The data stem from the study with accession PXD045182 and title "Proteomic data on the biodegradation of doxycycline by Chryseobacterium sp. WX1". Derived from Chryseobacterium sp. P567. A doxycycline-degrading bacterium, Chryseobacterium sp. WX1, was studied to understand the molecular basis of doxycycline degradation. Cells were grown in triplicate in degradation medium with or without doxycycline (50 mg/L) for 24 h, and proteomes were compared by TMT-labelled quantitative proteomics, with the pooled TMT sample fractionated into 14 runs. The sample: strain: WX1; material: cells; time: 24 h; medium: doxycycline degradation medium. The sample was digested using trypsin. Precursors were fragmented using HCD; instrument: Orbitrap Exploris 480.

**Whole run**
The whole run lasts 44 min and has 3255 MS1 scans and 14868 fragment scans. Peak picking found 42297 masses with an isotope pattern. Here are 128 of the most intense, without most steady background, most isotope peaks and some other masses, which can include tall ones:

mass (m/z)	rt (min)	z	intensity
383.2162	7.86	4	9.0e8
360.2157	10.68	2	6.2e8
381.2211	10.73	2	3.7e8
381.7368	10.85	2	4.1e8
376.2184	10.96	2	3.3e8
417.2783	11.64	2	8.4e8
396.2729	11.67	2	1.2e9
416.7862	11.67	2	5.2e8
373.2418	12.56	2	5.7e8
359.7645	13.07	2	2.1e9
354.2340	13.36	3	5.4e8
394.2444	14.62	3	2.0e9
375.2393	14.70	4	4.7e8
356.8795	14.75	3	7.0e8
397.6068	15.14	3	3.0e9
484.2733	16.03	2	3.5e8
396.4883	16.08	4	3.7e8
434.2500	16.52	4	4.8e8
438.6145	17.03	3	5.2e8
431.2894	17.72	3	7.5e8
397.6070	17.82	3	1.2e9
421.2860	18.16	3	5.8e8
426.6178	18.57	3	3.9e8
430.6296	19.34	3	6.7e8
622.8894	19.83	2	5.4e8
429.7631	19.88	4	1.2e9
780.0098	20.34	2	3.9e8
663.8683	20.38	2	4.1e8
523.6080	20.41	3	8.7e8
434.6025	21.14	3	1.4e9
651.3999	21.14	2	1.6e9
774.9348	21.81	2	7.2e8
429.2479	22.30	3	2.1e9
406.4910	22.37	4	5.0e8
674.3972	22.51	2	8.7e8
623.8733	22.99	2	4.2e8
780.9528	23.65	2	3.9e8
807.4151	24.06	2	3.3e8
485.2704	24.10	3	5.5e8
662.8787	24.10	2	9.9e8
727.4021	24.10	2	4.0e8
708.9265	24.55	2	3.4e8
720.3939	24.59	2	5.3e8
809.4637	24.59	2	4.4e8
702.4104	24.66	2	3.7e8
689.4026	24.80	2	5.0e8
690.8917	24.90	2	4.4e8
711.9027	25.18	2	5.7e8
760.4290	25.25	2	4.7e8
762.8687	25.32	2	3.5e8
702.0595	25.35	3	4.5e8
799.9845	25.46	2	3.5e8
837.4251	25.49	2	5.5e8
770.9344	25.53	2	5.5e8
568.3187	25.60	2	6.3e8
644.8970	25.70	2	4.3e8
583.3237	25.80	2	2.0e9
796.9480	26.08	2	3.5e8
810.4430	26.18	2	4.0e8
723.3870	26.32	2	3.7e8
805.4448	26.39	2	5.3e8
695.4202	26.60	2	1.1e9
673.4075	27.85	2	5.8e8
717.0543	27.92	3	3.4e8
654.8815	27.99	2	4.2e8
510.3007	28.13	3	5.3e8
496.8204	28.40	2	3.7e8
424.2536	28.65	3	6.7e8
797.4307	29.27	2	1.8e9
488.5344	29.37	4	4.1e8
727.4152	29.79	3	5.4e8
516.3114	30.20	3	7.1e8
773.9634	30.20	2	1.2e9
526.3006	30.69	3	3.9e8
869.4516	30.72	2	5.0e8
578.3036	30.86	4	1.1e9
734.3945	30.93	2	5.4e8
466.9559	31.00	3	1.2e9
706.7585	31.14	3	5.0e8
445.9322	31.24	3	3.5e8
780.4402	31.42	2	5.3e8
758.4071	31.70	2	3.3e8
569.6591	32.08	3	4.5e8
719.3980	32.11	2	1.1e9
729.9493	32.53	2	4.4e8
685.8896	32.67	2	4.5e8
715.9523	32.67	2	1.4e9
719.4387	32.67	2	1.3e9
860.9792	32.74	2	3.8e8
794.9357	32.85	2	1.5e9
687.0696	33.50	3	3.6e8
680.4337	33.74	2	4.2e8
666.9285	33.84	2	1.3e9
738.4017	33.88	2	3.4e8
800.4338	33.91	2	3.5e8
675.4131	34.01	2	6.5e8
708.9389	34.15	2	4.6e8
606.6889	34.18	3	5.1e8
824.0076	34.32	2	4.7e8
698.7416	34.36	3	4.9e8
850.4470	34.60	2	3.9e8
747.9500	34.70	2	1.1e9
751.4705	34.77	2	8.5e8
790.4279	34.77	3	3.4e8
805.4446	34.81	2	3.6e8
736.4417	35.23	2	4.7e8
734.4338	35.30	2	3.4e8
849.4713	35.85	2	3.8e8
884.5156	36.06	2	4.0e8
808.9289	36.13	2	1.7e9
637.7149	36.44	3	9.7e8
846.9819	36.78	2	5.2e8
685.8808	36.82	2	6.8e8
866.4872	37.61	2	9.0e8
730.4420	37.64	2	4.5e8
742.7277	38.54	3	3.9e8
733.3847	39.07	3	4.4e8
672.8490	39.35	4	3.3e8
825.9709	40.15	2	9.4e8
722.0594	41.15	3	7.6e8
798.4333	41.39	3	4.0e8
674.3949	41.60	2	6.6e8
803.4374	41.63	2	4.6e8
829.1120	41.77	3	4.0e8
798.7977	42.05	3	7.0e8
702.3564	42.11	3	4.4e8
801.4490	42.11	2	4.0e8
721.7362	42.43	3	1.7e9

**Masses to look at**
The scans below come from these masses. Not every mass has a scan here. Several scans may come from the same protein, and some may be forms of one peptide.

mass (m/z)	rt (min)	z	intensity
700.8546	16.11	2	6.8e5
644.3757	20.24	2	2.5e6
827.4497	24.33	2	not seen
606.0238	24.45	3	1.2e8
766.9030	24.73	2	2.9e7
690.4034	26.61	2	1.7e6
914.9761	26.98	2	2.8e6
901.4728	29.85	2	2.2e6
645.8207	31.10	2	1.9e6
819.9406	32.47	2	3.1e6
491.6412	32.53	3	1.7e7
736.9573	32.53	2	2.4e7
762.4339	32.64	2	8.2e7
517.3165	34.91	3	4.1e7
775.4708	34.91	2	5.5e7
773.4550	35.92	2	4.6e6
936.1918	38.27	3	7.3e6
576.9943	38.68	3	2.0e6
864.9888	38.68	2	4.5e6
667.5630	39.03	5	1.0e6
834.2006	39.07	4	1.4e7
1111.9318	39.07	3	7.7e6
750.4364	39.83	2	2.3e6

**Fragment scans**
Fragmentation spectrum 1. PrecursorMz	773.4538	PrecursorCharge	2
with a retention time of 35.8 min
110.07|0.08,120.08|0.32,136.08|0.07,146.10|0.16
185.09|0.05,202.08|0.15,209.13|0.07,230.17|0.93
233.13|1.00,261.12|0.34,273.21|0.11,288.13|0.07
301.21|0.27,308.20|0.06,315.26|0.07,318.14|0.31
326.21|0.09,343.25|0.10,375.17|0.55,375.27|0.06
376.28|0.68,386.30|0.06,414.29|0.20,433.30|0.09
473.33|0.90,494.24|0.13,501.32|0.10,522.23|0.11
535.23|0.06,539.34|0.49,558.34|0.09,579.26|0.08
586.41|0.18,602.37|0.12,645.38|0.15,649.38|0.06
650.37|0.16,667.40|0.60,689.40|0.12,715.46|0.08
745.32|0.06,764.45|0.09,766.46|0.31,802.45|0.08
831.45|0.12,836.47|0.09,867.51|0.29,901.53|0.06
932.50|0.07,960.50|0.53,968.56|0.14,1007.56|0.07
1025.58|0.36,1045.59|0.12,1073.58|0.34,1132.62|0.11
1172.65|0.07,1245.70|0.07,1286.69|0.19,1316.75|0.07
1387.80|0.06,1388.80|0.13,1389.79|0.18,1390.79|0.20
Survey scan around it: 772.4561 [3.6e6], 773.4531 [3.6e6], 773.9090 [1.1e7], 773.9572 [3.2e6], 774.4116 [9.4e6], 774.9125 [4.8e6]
Proposed sequence: [TMT6plex]-ALSGSWELPK[TMT6plex]
Certainty: secure, 99%
Close rivals: n/a
Protein: PepSY domain-containing protein (EU348_19680, A0A411DSG9, Chryseobacterium indologenes)
Ions assigned: 230.17 cleaved tag; 273.21 a1; 301.21 b1; 376.28 y1; 386.30 a2; 414.29 b2; 473.33 y2; 501.32 b3; 558.34 b4; 586.41 y3; 645.38 b5; 715.46 y4; 764.45 p-18^2; 831.45 b6; 901.53 y5; 932.50 a7; 960.50 b7; 1045.59 y7; 1073.58 b8; 1132.62 y8; 1245.70 y9

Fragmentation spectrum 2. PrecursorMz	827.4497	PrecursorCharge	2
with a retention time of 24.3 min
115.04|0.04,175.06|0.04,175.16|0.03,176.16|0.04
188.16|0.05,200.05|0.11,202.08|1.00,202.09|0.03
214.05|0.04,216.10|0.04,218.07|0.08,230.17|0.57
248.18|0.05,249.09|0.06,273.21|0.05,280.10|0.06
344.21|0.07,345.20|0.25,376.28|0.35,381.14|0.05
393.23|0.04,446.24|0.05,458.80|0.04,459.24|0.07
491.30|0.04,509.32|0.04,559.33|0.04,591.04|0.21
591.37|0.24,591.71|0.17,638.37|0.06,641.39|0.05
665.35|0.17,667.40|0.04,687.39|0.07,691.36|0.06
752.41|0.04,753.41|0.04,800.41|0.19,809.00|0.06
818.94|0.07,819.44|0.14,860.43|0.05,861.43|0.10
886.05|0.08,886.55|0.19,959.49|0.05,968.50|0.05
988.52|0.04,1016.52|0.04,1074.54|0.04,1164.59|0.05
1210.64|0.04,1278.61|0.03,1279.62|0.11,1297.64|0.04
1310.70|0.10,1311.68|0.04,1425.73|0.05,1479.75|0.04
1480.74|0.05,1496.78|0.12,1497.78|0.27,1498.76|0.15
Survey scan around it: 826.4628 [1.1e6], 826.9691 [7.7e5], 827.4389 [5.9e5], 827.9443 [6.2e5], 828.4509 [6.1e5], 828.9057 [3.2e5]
Proposed sequence: [TMT6plex]-N[Deamidated]TLQSQNFDK[TMT6plex]
Certainty: uncertain, 60%
Close rivals: something else - uncertain, 40%
Protein: non-specific protein-tyrosine kinase (EU348_12755, A0A411DNQ4, Chryseobacterium indologenes), if the peptide is right
Ions assigned: 230.17 cleaved tag; 345.20 b1; 376.28 y1; 446.24 b2; 491.30 y2; 559.33 b3; 638.37 y3; 687.39 b4; 752.41 y4; 818.94 p-17^2; 819.44 p-17^2+i; 988.52 a7; 1016.52 b7; 1278.61 b9

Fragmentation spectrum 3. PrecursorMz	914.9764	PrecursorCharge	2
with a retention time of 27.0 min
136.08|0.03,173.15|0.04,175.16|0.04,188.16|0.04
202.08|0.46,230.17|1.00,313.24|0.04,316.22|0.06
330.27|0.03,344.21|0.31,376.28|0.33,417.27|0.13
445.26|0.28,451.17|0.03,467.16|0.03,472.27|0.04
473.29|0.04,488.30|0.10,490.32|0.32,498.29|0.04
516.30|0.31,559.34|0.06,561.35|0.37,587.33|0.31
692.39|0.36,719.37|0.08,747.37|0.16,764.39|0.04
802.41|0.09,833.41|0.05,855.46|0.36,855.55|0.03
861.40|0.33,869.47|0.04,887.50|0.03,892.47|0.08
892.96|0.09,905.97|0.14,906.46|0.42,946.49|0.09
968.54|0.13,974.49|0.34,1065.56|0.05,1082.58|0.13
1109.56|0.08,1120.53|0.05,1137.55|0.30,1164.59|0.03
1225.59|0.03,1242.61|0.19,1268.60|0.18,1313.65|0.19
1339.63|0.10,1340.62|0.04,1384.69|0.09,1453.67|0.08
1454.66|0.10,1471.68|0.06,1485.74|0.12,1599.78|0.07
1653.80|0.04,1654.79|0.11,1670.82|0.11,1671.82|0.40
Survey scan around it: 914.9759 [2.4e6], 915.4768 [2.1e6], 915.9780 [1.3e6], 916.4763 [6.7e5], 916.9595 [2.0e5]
Proposed sequence: [TMT6plex]-NTAAC[Carbamidomethyl]NLYMANK[TMT6plex]
Certainty: secure, 99%
Close rivals: n/a
Protein: mannose-1-phosphate guanylyltransferase (EU348_18925, A0A411DU89, Chryseobacterium indologenes)
Ions assigned: 136.08 immonium Y; 230.17 cleaved tag; 316.22 a1; 344.21 b1; 376.28 y1; 417.27 a2; 445.26 b2; 473.29 y2-17; 488.30 a3; 490.32 y2; 498.29 b3-18; 516.30 b3; 559.34 a4; 561.35 y3; 587.33 b4; 692.39 y4; 719.37 a5; 747.37 b5; 833.41 a6; 855.46 y5; 861.40 b6; 905.97 p-18^2; 906.46 p-17^2; 946.49 a7; 968.54 y6; 974.49 b7; 1065.56 y7-17; 1082.58 y7; 1109.56 a8; 1120.53 b8-17; 1137.55 b8; 1225.59 y8-17; 1242.61 y8; 1268.60 b9; 1313.65 y9; 1339.63 b10; 1384.69 y10; 1453.67 b11; 1485.74 y11

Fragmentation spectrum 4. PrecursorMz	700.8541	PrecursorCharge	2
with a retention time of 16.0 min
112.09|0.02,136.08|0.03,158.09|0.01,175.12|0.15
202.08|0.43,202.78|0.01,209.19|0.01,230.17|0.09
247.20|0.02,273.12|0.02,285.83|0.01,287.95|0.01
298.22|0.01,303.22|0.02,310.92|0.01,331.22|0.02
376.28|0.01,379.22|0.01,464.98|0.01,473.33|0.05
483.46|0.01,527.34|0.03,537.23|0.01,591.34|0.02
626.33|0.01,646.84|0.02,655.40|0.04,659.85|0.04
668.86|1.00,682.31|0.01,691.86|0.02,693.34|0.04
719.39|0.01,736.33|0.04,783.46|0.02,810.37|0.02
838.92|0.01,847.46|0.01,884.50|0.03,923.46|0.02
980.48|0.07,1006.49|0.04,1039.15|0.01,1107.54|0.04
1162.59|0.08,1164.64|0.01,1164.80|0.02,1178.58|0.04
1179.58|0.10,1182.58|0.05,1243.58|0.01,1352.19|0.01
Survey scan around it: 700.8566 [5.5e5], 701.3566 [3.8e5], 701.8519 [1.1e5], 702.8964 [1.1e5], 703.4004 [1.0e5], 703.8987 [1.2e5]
Proposed sequence: [TMT6plex]-TM[Oxidation]IQQTYDR
Certainty: probable, 90%
Close rivals: n/a
Protein: mannose-1-phosphate guanylyltransferase (EU348_18925, A0A411DU89, Chryseobacterium indologenes)
Ions assigned: 112.09 immonium R-17; 136.08 immonium Y; 158.09 y1-17; 175.12 y1; 230.17 cleaved tag; 273.12 y2-17; 303.22 a1; 331.22 b1; 527.34 b3-64; 537.23 y4-17; 591.34 b3; 655.40 b4-64; 668.86 p-64^2; 682.31 y5; 691.86 p-18^2; 719.39 b4; 783.46 b5-64; 810.37 y6; 847.46 b5; 884.50 b6-64; 923.46 y7; 1006.49 y8-64; 1162.59 b8-64

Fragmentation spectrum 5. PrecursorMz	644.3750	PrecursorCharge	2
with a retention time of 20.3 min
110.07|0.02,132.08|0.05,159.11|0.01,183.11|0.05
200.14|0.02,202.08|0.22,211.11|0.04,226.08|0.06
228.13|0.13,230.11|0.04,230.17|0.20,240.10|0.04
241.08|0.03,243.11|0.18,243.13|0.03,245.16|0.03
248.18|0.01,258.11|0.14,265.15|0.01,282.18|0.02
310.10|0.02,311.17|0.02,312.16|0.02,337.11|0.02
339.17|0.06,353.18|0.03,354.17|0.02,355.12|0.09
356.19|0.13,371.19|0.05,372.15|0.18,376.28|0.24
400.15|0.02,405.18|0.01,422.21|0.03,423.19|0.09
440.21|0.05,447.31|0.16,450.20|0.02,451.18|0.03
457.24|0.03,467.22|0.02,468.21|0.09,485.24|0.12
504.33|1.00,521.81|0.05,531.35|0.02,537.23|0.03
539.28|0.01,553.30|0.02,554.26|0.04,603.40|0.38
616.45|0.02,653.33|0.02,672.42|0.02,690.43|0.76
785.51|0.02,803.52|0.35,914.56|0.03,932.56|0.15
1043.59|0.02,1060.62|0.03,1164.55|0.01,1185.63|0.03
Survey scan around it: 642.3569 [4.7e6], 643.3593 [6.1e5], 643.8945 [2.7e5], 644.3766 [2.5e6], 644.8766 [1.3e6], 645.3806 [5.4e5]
Proposed sequence: INQELSVGAK[TMT6plex]
Certainty: secure, 99%
Close rivals: n/a
Protein: Outer membrane protein transport protein (OMPP1/FadL/TodX) (EU348_03500, A0A411DIS5, Chryseobacterium indologenes)
Ions assigned: 200.14 a2; 211.11 b2-17; 228.13 b2; 230.11 int. QE-28; 230.17 cleaved tag; 240.10 int. QE-18; 243.11 int. NQ; 243.13 int. EL; 258.11 int. QE; 339.17 b3-17; 353.18 int. QEL-18; 356.19 b3; 371.19 int. QEL; 372.15 int. NQE; 376.28 y1; 447.31 y2; 457.24 a4; 467.22 b4-18; 468.21 b4-17; 485.24 b4; 504.33 y3; 521.81 y8-18^2; 603.40 y4; 672.42 y5-18; 690.43 y5; 785.51 y6-18; 803.52 y6; 914.56 y7-18; 932.56 y7; 1043.59 y8-17; 1060.62 y8

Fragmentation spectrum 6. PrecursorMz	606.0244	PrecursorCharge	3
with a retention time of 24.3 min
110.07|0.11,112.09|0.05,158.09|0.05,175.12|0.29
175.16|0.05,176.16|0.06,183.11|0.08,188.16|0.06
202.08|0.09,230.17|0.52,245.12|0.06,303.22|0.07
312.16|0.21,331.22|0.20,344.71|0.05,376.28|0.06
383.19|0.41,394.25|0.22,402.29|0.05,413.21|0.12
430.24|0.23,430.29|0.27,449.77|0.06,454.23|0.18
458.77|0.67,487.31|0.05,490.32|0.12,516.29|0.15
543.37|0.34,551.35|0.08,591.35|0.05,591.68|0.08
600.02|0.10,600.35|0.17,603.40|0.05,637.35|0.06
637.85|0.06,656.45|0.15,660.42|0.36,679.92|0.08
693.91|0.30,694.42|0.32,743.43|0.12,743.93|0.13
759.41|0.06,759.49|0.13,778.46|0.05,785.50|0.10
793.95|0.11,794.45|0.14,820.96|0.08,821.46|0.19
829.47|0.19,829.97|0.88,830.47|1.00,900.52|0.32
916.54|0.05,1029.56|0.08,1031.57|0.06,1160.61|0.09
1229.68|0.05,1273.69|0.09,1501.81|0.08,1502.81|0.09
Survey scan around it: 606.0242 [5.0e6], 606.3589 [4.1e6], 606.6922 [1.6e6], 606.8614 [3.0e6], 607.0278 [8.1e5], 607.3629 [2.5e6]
Proposed sequence: [TMT6plex]-TVIIEDEK[TMT6plex]PASR
Certainty: secure, 99%
Close rivals: n/a
Protein: DNA-binding response regulator (EG352_15070, A0AAD0YY11, Chryseobacterium indologenes)
Ions assigned: 112.09 immonium R-17; 158.09 y1-17; 175.12 y1; 230.17 cleaved tag; 245.12 y2-17; 303.22 a1; 331.22 b1; 394.25 y5^2; 402.29 a2; 413.21 y4-17; 430.24 y4; 430.29 b2; 449.77 y6-18^2; 458.77 y6^2; 487.31 int. EK[TMT6plex]; 516.29 y7^2; 543.37 b3; 600.02 p-18^3; 600.35 p-17^3; 637.35 y9^2; 637.85 y9^2+i; 656.45 b4; 693.91 b8^2; 694.42 b8^2+i; 743.43 y11^2; 743.93 y11^2+i; 785.50 b5; 900.52 b6; 916.54 y6; 1029.56 b7; 1031.57 y7; 1160.61 y8; 1273.69 y9

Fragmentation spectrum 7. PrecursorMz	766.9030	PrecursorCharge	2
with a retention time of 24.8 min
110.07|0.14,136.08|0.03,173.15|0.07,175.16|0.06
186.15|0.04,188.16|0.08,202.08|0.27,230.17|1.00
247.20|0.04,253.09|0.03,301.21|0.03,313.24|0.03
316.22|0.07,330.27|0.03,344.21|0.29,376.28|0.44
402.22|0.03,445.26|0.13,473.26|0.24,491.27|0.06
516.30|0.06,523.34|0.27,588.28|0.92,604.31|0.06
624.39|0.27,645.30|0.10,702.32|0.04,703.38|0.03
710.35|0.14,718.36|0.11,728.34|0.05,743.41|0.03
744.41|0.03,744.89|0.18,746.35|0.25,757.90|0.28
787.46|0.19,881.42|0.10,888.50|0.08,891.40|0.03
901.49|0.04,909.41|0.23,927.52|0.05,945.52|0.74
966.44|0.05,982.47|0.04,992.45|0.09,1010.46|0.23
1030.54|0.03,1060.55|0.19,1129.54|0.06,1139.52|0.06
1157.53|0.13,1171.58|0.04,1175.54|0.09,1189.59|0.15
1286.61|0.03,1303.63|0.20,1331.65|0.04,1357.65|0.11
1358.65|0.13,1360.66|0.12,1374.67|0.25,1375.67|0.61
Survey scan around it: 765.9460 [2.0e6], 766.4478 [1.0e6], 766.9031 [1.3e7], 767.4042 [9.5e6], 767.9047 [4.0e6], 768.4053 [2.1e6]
Proposed sequence: [TMT6plex]-NEDGTYTFK[TMT6plex]
Certainty: secure, 99%
Close rivals: n/a
Protein: 4-alpha-glucanotransferase (EU348_19770, A0A411DSE1, Chryseobacterium indologenes)
Ions assigned: 136.08 immonium Y; 230.17 cleaved tag; 316.22 a1; 344.21 b1; 376.28 y1; 445.26 a2; 473.26 b2; 523.34 y2; 588.28 b3; 624.39 y3; 645.30 b4; 718.36 a5; 728.34 b5-18; 746.35 b5; 757.90 p-18^2; 787.46 y4; 881.42 a6; 888.50 y5; 891.40 b6-18; 909.41 b6; 927.52 y6-18; 945.52 y6; 982.47 a7; 992.45 b7-18; 1010.46 b7; 1060.55 y7; 1129.54 a8; 1139.52 b8-18; 1157.53 b8; 1171.58 y8-18; 1189.59 y8

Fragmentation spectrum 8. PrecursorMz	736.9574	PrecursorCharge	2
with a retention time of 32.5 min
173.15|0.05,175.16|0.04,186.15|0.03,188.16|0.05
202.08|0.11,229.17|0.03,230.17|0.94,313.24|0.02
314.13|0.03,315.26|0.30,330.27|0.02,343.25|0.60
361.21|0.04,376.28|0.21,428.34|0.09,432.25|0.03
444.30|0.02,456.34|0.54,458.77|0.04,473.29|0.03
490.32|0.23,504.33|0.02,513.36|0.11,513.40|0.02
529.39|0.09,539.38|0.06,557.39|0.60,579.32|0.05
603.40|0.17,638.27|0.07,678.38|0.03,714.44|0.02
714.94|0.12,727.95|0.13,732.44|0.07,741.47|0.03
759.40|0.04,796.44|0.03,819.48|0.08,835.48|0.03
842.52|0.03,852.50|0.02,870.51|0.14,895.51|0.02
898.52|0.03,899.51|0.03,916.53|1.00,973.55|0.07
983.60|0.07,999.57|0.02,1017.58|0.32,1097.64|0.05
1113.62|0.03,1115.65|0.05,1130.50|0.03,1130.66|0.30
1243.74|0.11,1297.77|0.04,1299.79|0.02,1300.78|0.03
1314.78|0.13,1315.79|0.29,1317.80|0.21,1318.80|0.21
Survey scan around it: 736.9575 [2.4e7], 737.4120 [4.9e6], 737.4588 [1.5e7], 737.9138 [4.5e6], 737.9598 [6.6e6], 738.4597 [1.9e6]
Proposed sequence: [TMT6plex]-LLTPSEINK[TMT6plex]
Certainty: secure, 99%
Close rivals: n/a
Protein: Ribonuclease 3 (rnc, A0A411DI22, Chryseobacterium indologenes)
Ions assigned: 230.17 cleaved tag; 314.13 int. PSE; 315.26 a1; 343.25 b1; 376.28 y1; 428.34 a2; 456.34 b2; 458.77 y6^2; 473.29 y2-17; 490.32 y2; 529.39 a3; 539.38 b3-18; 557.39 b3; 603.40 y3; 714.44 y4-18; 727.95 p-18^2; 732.44 y4; 741.47 b5; 819.48 y5; 842.52 a6; 852.50 b6-18; 870.51 b6; 898.52 y6-18; 899.51 y6-17; 916.53 y6; 983.60 b7; 999.57 y7-18; 1017.58 y7; 1097.64 b8; 1130.66 y8

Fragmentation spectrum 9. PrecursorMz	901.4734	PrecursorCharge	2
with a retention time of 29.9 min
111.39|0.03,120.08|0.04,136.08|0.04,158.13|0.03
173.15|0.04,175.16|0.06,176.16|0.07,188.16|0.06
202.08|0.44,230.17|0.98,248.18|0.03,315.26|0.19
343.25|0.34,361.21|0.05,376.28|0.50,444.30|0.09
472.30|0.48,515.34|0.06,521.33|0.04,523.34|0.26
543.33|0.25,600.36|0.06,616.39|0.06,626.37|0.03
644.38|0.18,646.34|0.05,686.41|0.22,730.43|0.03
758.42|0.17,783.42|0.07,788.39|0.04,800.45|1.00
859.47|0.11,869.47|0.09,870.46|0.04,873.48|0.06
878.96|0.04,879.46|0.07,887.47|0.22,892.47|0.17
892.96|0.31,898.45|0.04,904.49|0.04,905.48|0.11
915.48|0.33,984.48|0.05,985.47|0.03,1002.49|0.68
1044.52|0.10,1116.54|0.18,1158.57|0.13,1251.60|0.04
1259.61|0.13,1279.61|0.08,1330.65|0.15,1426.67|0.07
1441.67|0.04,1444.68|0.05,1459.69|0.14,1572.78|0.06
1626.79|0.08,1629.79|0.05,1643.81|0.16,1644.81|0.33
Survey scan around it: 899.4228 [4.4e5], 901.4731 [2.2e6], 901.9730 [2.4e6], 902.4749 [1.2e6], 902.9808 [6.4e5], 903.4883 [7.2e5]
Proposed sequence: [TMT6plex]-LEATNEN[Deamidated]NYFK[TMT6plex]
Certainty: secure, 99%
Close rivals: n/a
Protein: Outer membrane protein transport protein (OMPP1/FadL/TodX) (EU348_03500, A0A411DIS5, Chryseobacterium indologenes)
Ions assigned: 120.08 immonium F; 136.08 immonium Y; 230.17 cleaved tag; 315.26 a1; 343.25 b1; 376.28 y1; 444.30 a2; 472.30 b2; 515.34 a3; 523.34 y2; 543.33 b3; 616.39 a4; 626.37 b4-18; 644.38 b4; 686.41 y3; 730.43 a5; 758.42 b5; 783.42 y4-17; 800.45 y4; 859.47 a6; 887.47 b6; 892.47 p-18^2; 892.96 p-17^2; 898.45 y5-17; 915.48 y5; 984.48 b7-18; 985.47 b7-17; 1002.49 b7; 1044.52 y6; 1116.54 b8; 1158.57 y7; 1251.60 a9; 1259.61 y8; 1279.61 b9; 1330.65 y9; 1426.67 b10; 1459.69 y10

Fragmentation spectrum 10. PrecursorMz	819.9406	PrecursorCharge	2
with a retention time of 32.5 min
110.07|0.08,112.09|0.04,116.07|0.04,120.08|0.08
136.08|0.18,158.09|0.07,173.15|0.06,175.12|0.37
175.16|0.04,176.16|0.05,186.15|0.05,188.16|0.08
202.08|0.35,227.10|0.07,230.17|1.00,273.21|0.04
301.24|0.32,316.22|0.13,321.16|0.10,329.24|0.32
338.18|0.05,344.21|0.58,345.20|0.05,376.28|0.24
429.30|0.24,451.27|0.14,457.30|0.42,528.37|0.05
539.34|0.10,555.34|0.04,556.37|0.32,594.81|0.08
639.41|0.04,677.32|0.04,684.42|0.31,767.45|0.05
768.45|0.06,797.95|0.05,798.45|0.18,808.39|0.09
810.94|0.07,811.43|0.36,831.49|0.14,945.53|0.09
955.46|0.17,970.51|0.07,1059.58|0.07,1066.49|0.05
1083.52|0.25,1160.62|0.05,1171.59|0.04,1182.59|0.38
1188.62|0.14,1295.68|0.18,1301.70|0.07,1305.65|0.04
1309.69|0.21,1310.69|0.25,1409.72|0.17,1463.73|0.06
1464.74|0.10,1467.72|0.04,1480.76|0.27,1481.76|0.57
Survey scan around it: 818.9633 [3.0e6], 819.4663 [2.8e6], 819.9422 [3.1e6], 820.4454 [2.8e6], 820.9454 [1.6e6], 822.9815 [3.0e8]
Proposed sequence: [TMT6plex]-NIVQFNNELYR
Certainty: secure, 99%
Close rivals: n/a
Protein: DNA 3'-5' helicase (EU348_19790, A0A411DSE8, Chryseobacterium indologenes)
Ions assigned: 112.09 immonium R-17; 120.08 immonium F; 136.08 immonium Y; 158.09 y1-17; 175.12 y1; 230.17 cleaved tag; 316.22 a1; 321.16 y2-17; 338.18 y2; 344.21 b1; 429.30 a2; 451.27 y3; 457.30 b2; 528.37 a3; 539.34 b3-17; 556.37 b3; 677.32 y5-17; 684.42 b4; 808.39 y6; 810.94 p-18^2; 811.43 p-17^2; 831.49 b5; 945.53 b6; 955.46 y7; 1059.58 b7; 1066.49 y8-17; 1083.52 y8; 1160.62 a8; 1171.59 b8-17; 1182.59 y9; 1188.62 b8; 1295.68 y10; 1301.70 b9

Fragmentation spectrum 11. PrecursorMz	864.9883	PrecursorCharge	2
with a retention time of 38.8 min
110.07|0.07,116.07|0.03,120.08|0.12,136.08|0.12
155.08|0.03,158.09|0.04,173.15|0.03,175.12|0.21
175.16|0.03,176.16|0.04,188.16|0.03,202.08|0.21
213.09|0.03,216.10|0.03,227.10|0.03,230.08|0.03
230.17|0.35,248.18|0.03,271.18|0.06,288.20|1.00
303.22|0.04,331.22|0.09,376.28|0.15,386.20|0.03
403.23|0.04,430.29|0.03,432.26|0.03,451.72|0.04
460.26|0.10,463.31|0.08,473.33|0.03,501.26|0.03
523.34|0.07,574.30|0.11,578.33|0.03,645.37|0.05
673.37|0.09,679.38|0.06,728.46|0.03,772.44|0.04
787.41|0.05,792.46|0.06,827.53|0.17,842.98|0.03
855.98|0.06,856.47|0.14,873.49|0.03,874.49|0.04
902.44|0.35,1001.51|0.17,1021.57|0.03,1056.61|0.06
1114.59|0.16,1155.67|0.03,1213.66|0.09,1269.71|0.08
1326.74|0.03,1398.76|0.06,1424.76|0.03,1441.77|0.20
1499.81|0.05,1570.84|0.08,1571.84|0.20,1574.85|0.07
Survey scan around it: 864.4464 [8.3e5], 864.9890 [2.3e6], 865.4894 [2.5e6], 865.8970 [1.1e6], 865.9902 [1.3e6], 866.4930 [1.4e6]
Proposed sequence: [TMT6plex]-TDNINDVLVLDLR
Certainty: secure, 99%
Close rivals: n/a
Protein: Uncharacterized protein (QX233_11975, A0AAJ1R3V5, Chryseobacterium gambrini)
Ions assigned: 158.09 y1-17; 175.12 y1; 230.08 int. DN; 230.17 cleaved tag; 271.18 y2-17; 288.20 y2; 303.22 a1; 331.22 b1; 386.20 y3-17; 403.23 y3; 645.37 a4; 673.37 b4; 728.46 y6; 787.41 b5; 827.53 y7; 855.98 p-18^2; 856.47 p-17^2; 902.44 b6; 1001.51 b7; 1056.61 y9; 1114.59 b8; 1213.66 b9; 1326.74 b10; 1398.76 y12; 1441.77 b11

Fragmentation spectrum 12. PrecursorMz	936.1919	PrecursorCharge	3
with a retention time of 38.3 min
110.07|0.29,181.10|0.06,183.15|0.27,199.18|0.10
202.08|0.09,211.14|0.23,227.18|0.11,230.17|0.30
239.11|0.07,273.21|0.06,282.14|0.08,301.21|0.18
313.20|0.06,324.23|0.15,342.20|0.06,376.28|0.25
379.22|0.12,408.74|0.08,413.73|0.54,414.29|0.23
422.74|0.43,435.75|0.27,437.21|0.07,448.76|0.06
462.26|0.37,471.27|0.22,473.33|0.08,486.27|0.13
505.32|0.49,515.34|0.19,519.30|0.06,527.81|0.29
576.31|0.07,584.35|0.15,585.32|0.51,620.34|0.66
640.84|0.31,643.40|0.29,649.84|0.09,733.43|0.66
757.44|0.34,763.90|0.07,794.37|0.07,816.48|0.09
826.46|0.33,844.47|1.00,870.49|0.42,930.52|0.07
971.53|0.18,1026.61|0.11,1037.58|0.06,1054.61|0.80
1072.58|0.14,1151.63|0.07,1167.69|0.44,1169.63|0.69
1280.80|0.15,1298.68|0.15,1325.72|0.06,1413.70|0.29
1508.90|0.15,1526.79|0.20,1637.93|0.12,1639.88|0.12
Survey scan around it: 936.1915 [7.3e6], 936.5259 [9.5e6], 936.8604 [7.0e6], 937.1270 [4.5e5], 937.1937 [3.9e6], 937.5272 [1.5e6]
Proposed sequence: [TMT6plex]-AITQNSPIIILDEPTTHLDEK[TMT6plex]
Certainty: secure, 99%
Close rivals: n/a
Protein: ABC transporter ATP-binding protein (EU348_21965, A0A411DTH8, Chryseobacterium indologenes)
Ions assigned: 110.07 immonium H; 183.15 int. PI-28; 199.18 int. II-28; 211.14 int. PI; 227.18 int. II; 230.17 cleaved tag; 239.11 int. TH; 273.21 a1; 301.21 b1; 324.23 int. PII; 342.20 int. ILD; 376.28 y1; 414.29 b2; 435.75 y5^2; 437.21 int. PTTH; 486.27 y6^2; 505.32 y2; 515.34 b3; 576.31 y8-18^2; 585.32 y8^2; 620.34 y3; 640.84 y9-18^2; 643.40 b4; 649.84 y9^2; 733.43 y4; 757.44 b5; 763.90 y11^2; 816.48 a6; 826.46 b6-18; 844.47 b6; 870.49 y5; 930.52 p-17^3; 971.53 y6; 1026.61 a8; 1037.58 b17^2; 1054.61 b8; 1072.58 y7; 1151.63 b19^2; 1167.69 b9; 1169.63 y8; 1298.68 y9; 1413.70 y10; 1508.90 b12; 1526.79 y11; 1637.93 b13; 1639.88 y12

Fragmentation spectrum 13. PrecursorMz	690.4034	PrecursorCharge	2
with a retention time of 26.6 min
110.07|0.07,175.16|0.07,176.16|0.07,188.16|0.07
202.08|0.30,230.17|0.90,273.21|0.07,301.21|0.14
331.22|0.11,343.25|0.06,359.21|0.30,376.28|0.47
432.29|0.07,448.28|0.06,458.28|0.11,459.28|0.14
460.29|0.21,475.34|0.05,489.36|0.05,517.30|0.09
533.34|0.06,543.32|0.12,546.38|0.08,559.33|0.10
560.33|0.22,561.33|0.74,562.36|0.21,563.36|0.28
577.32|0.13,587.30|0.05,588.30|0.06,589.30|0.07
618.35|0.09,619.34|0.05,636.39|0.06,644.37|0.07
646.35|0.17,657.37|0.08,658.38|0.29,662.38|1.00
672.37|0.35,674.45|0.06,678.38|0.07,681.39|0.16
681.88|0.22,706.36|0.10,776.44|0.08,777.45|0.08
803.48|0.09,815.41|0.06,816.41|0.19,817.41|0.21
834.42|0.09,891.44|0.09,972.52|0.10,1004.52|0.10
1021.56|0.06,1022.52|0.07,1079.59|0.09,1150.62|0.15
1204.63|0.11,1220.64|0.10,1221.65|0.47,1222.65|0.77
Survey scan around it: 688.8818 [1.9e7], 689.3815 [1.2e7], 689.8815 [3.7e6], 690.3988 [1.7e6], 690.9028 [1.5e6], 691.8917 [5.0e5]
Proposed sequence: [TMT6plex]-AFEEQGLK[TMT6plex]
Certainty: probable, 90%
Close rivals: n/a
Protein: DNA 3'-5' helicase (EU348_19790, A0A411DSE8, Chryseobacterium indologenes)
Ions assigned: 230.17 cleaved tag; 273.21 a1; 301.21 b1; 376.28 y1; 448.28 b2; 489.36 y2; 546.38 y3; 577.32 b3; 706.36 b4; 803.48 y5; 816.41 b5-18; 834.42 b5; 891.44 b6; 1004.52 b7; 1079.59 y7

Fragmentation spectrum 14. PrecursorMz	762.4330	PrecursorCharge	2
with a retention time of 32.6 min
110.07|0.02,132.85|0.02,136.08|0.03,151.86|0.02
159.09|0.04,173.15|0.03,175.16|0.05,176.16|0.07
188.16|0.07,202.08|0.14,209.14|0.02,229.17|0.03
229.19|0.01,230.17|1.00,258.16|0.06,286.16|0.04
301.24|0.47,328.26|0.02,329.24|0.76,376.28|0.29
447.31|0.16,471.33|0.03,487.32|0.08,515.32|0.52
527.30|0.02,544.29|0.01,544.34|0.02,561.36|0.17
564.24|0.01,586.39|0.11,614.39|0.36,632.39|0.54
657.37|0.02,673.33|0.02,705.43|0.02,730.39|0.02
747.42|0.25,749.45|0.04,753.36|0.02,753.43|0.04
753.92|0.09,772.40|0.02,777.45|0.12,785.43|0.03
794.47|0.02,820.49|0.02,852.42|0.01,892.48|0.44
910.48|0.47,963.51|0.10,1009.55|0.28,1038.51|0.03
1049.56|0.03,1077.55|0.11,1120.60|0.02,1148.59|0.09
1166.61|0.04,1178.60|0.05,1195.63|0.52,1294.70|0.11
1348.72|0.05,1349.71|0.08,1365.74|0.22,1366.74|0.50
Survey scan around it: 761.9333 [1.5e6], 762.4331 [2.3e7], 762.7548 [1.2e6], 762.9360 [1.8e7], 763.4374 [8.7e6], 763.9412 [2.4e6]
Proposed sequence: [TMT6plex]-VWVYDANAK[TMT6plex]
Certainty: secure, 99%
Close rivals: n/a
Protein: 3-hydroxybutyryl-CoA dehydrogenase (EU348_20055, A0A411DSK1, Chryseobacterium indologenes)
Ions assigned: 136.08 immonium Y; 159.09 immonium W; 230.17 cleaved tag; 258.16 int. WV-28; 286.16 int. WV; 301.24 a1; 329.24 b1; 376.28 y1; 447.31 y2; 487.32 a2; 515.32 b2; 561.36 y3; 564.24 int. WVYD; 586.39 a3; 614.39 b3; 632.39 y4; 730.39 y5-17; 747.42 y5; 749.45 a4; 753.43 p-18^2; 753.92 p-17^2; 777.45 b4; 892.48 b5; 910.48 y6; 963.51 b6; 1009.55 y7; 1049.56 a7; 1077.55 b7; 1120.60 a8; 1148.59 b8; 1178.60 y8-17; 1195.63 y8

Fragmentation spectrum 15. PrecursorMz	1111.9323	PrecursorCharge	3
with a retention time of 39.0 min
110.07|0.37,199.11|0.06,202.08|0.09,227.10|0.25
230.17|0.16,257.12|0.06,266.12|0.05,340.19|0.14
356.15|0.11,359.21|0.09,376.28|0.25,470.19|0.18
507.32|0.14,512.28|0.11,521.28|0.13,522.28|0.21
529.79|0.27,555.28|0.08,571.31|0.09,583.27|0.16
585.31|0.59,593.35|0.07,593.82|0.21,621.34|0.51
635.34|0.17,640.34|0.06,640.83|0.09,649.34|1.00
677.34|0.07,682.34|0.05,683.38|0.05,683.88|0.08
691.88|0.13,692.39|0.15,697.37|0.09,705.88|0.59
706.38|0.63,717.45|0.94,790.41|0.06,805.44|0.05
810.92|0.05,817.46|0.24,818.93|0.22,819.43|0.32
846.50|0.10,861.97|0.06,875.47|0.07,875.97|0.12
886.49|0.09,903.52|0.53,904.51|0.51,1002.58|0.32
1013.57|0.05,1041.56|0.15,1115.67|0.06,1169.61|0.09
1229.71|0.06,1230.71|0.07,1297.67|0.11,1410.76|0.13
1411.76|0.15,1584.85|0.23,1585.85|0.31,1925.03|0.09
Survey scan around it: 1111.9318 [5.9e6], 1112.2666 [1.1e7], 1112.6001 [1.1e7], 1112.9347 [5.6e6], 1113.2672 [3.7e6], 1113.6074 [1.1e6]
Proposed sequence: [TMT6plex]-EYVPVSHQQLPEIPEENIVGEPLMK[TMT6plex]
Certainty: secure, 99%
Close rivals: n/a
Protein: mannose-1-phosphate guanylyltransferase (EU348_18925, A0A411DU89, Chryseobacterium indologenes)
Ions assigned: 110.07 immonium H; 199.11 int. PE-28; 227.10 int. PE; 230.17 cleaved tag; 257.12 int. QQ; 266.12 int. HQ; 340.19 int. LPE; 356.15 int. PEE; 359.21 b1; 376.28 y1; 470.19 int. PEEN; 507.32 y2; 512.28 b7-18^2; 521.28 b7^2; 522.28 b2; 583.27 int. PEENI; 585.31 b8^2; 593.35 a3; 621.34 b3; 640.34 b9-18^2; 640.83 b9-17^2; 649.34 b9^2; 677.34 int. PVSHQQ; 682.34 int. PEENIV; 697.37 b10-17^2; 705.88 b10^2; 706.38 b10^2+i; 717.45 y4; 817.46 b5; 818.93 b12^2; 819.43 b12^2+i; 846.50 y5; 875.47 b13^2; 875.97 b13^2+i; 886.49 b6-18; 903.52 y6; 1002.58 y7; 1013.57 a7; 1041.56 b7; 1115.67 y8; 1169.61 b8; 1229.71 y9; 1230.71 y9+i; 1297.67 b9; 1410.76 b10; 1411.76 b10+i; 1584.85 y12; 1585.85 y12+i

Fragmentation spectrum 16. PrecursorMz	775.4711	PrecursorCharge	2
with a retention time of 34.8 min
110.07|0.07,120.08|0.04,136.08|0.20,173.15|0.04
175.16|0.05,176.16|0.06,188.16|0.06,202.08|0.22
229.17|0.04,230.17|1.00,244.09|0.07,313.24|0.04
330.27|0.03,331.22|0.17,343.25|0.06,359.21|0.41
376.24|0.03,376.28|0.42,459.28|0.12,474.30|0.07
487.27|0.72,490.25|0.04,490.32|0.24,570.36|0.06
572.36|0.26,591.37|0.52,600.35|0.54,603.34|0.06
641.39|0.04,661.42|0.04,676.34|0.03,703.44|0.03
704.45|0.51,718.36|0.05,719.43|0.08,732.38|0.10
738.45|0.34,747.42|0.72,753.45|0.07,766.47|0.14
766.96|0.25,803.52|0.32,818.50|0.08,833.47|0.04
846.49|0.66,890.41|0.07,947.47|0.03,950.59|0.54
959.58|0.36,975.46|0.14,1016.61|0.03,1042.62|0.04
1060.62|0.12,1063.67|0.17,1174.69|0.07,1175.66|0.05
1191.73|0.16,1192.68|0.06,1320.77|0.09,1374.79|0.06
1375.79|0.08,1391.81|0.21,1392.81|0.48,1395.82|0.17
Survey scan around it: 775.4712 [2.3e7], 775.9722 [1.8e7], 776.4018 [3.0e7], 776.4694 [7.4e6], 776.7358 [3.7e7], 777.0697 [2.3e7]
Proposed sequence: [TMT6plex]-EQIFVITNK[TMT6plex]
Certainty: secure, 99%
Close rivals: n/a
Protein: mannose-1-phosphate guanylyltransferase (EU348_18925, A0A411DU89, Chryseobacterium indologenes)
Ions assigned: 120.08 immonium F; 230.17 cleaved tag; 331.22 a1; 359.21 b1; 376.28 y1; 459.28 a2; 487.27 b2; 490.32 y2; 572.36 a3; 591.37 y3; 600.35 b3; 704.45 y4; 719.43 a4; 747.42 b4; 766.47 p-18^2; 766.96 p-17^2; 803.52 y5; 818.50 a5; 846.49 b5; 950.59 y6; 959.58 b6; 1042.62 b7-18; 1060.62 b7; 1063.67 y7; 1174.69 y8-17; 1191.73 y8

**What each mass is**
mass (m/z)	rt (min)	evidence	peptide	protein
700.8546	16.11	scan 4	[TMT6plex]-TM[Oxidation]IQQTYDR	mannose-1-phosphate guanylyltransferase (A0A411DU89)
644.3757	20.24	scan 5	INQELSVGAK[TMT6plex]	Outer membrane protein transport protein (OMPP1/FadL/TodX) (A0A411DIS5)
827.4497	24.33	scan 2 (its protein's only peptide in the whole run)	[TMT6plex]-N[Deamidated]TLQSQNFDK[TMT6plex] (uncertain)	non-specific protein-tyrosine kinase (A0A411DNQ4), if the peptide is right (rests on one peptide)
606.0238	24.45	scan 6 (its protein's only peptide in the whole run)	[TMT6plex]-TVIIEDEK[TMT6plex]PASR	DNA-binding response regulator (A0AAD0YY11) (rests on one peptide)
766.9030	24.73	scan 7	[TMT6plex]-NEDGTYTFK[TMT6plex]	4-alpha-glucanotransferase (A0A411DSE1)
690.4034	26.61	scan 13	[TMT6plex]-AFEEQGLK[TMT6plex]	DNA 3'-5' helicase (A0A411DSE8)
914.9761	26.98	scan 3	[TMT6plex]-NTAAC[Carbamidomethyl]NLYMANK[TMT6plex]	mannose-1-phosphate guanylyltransferase (A0A411DU89)
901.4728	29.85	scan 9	[TMT6plex]-LEATNEN[Deamidated]NYFK[TMT6plex]	Outer membrane protein transport protein (OMPP1/FadL/TodX) (A0A411DIS5)
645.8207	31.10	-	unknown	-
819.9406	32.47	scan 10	[TMT6plex]-NIVQFNNELYR	DNA 3'-5' helicase (A0A411DSE8)
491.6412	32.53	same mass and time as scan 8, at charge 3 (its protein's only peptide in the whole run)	[TMT6plex]-LLTPSEINK[TMT6plex]	rnc (rests on one peptide)
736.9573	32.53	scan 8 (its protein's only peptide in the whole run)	[TMT6plex]-LLTPSEINK[TMT6plex]	rnc (rests on one peptide)
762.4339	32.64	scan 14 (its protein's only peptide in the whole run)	[TMT6plex]-VWVYDANAK[TMT6plex]	3-hydroxybutyryl-CoA dehydrogenase (A0A411DSK1) (rests on one peptide)
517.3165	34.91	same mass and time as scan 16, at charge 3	[TMT6plex]-EQIFVITNK[TMT6plex]	mannose-1-phosphate guanylyltransferase (A0A411DU89)
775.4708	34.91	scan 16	[TMT6plex]-EQIFVITNK[TMT6plex]	mannose-1-phosphate guanylyltransferase (A0A411DU89)
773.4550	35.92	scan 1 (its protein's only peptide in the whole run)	[TMT6plex]-ALSGSWELPK[TMT6plex]	PepSY domain-containing protein (A0A411DSG9) (rests on one peptide)
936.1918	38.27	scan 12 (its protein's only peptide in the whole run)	[TMT6plex]-AITQNSPIIILDEPTTHLDEK[TMT6plex]	ABC transporter ATP-binding protein (A0A411DTH8) (rests on one peptide)
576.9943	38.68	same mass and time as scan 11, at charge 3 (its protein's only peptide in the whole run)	[TMT6plex]-TDNINDVLVLDLR	Uncharacterized protein (A0AAJ1R3V5) (rests on one peptide)
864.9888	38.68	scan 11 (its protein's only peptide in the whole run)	[TMT6plex]-TDNINDVLVLDLR	Uncharacterized protein (A0AAJ1R3V5) (rests on one peptide)
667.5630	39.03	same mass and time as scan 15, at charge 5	[TMT6plex]-EYVPVSHQQLPEIPEENIVGEPLMK[TMT6plex]	mannose-1-phosphate guanylyltransferase (A0A411DU89)
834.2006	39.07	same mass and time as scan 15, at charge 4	[TMT6plex]-EYVPVSHQQLPEIPEENIVGEPLMK[TMT6plex]	mannose-1-phosphate guanylyltransferase (A0A411DU89)
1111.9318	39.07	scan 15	[TMT6plex]-EYVPVSHQQLPEIPEENIVGEPLMK[TMT6plex]	mannose-1-phosphate guanylyltransferase (A0A411DU89)
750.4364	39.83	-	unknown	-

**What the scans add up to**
- Scans 3, 4, 15 and 16: 4 peptides of mannose-1-phosphate guanylyltransferase (EU348_18925, A0A411DU89, Chryseobacterium indologenes). These scans cover residues 30-38 and 46-91 of its 350 residues.
- Scans 5 and 9: 2 peptides of Outer membrane protein transport protein (OMPP1/FadL/TodX) (EU348_03500, A0A411DIS5, Chryseobacterium indologenes). These scans cover residues 78-88 and 166-175 of its 437 residues.
- Scans 10 and 13: 2 peptides of DNA 3'-5' helicase (EU348_19790, A0A411DSE8, Chryseobacterium indologenes). These scans cover residues 82-89 and 476-486 of its 1046 residues.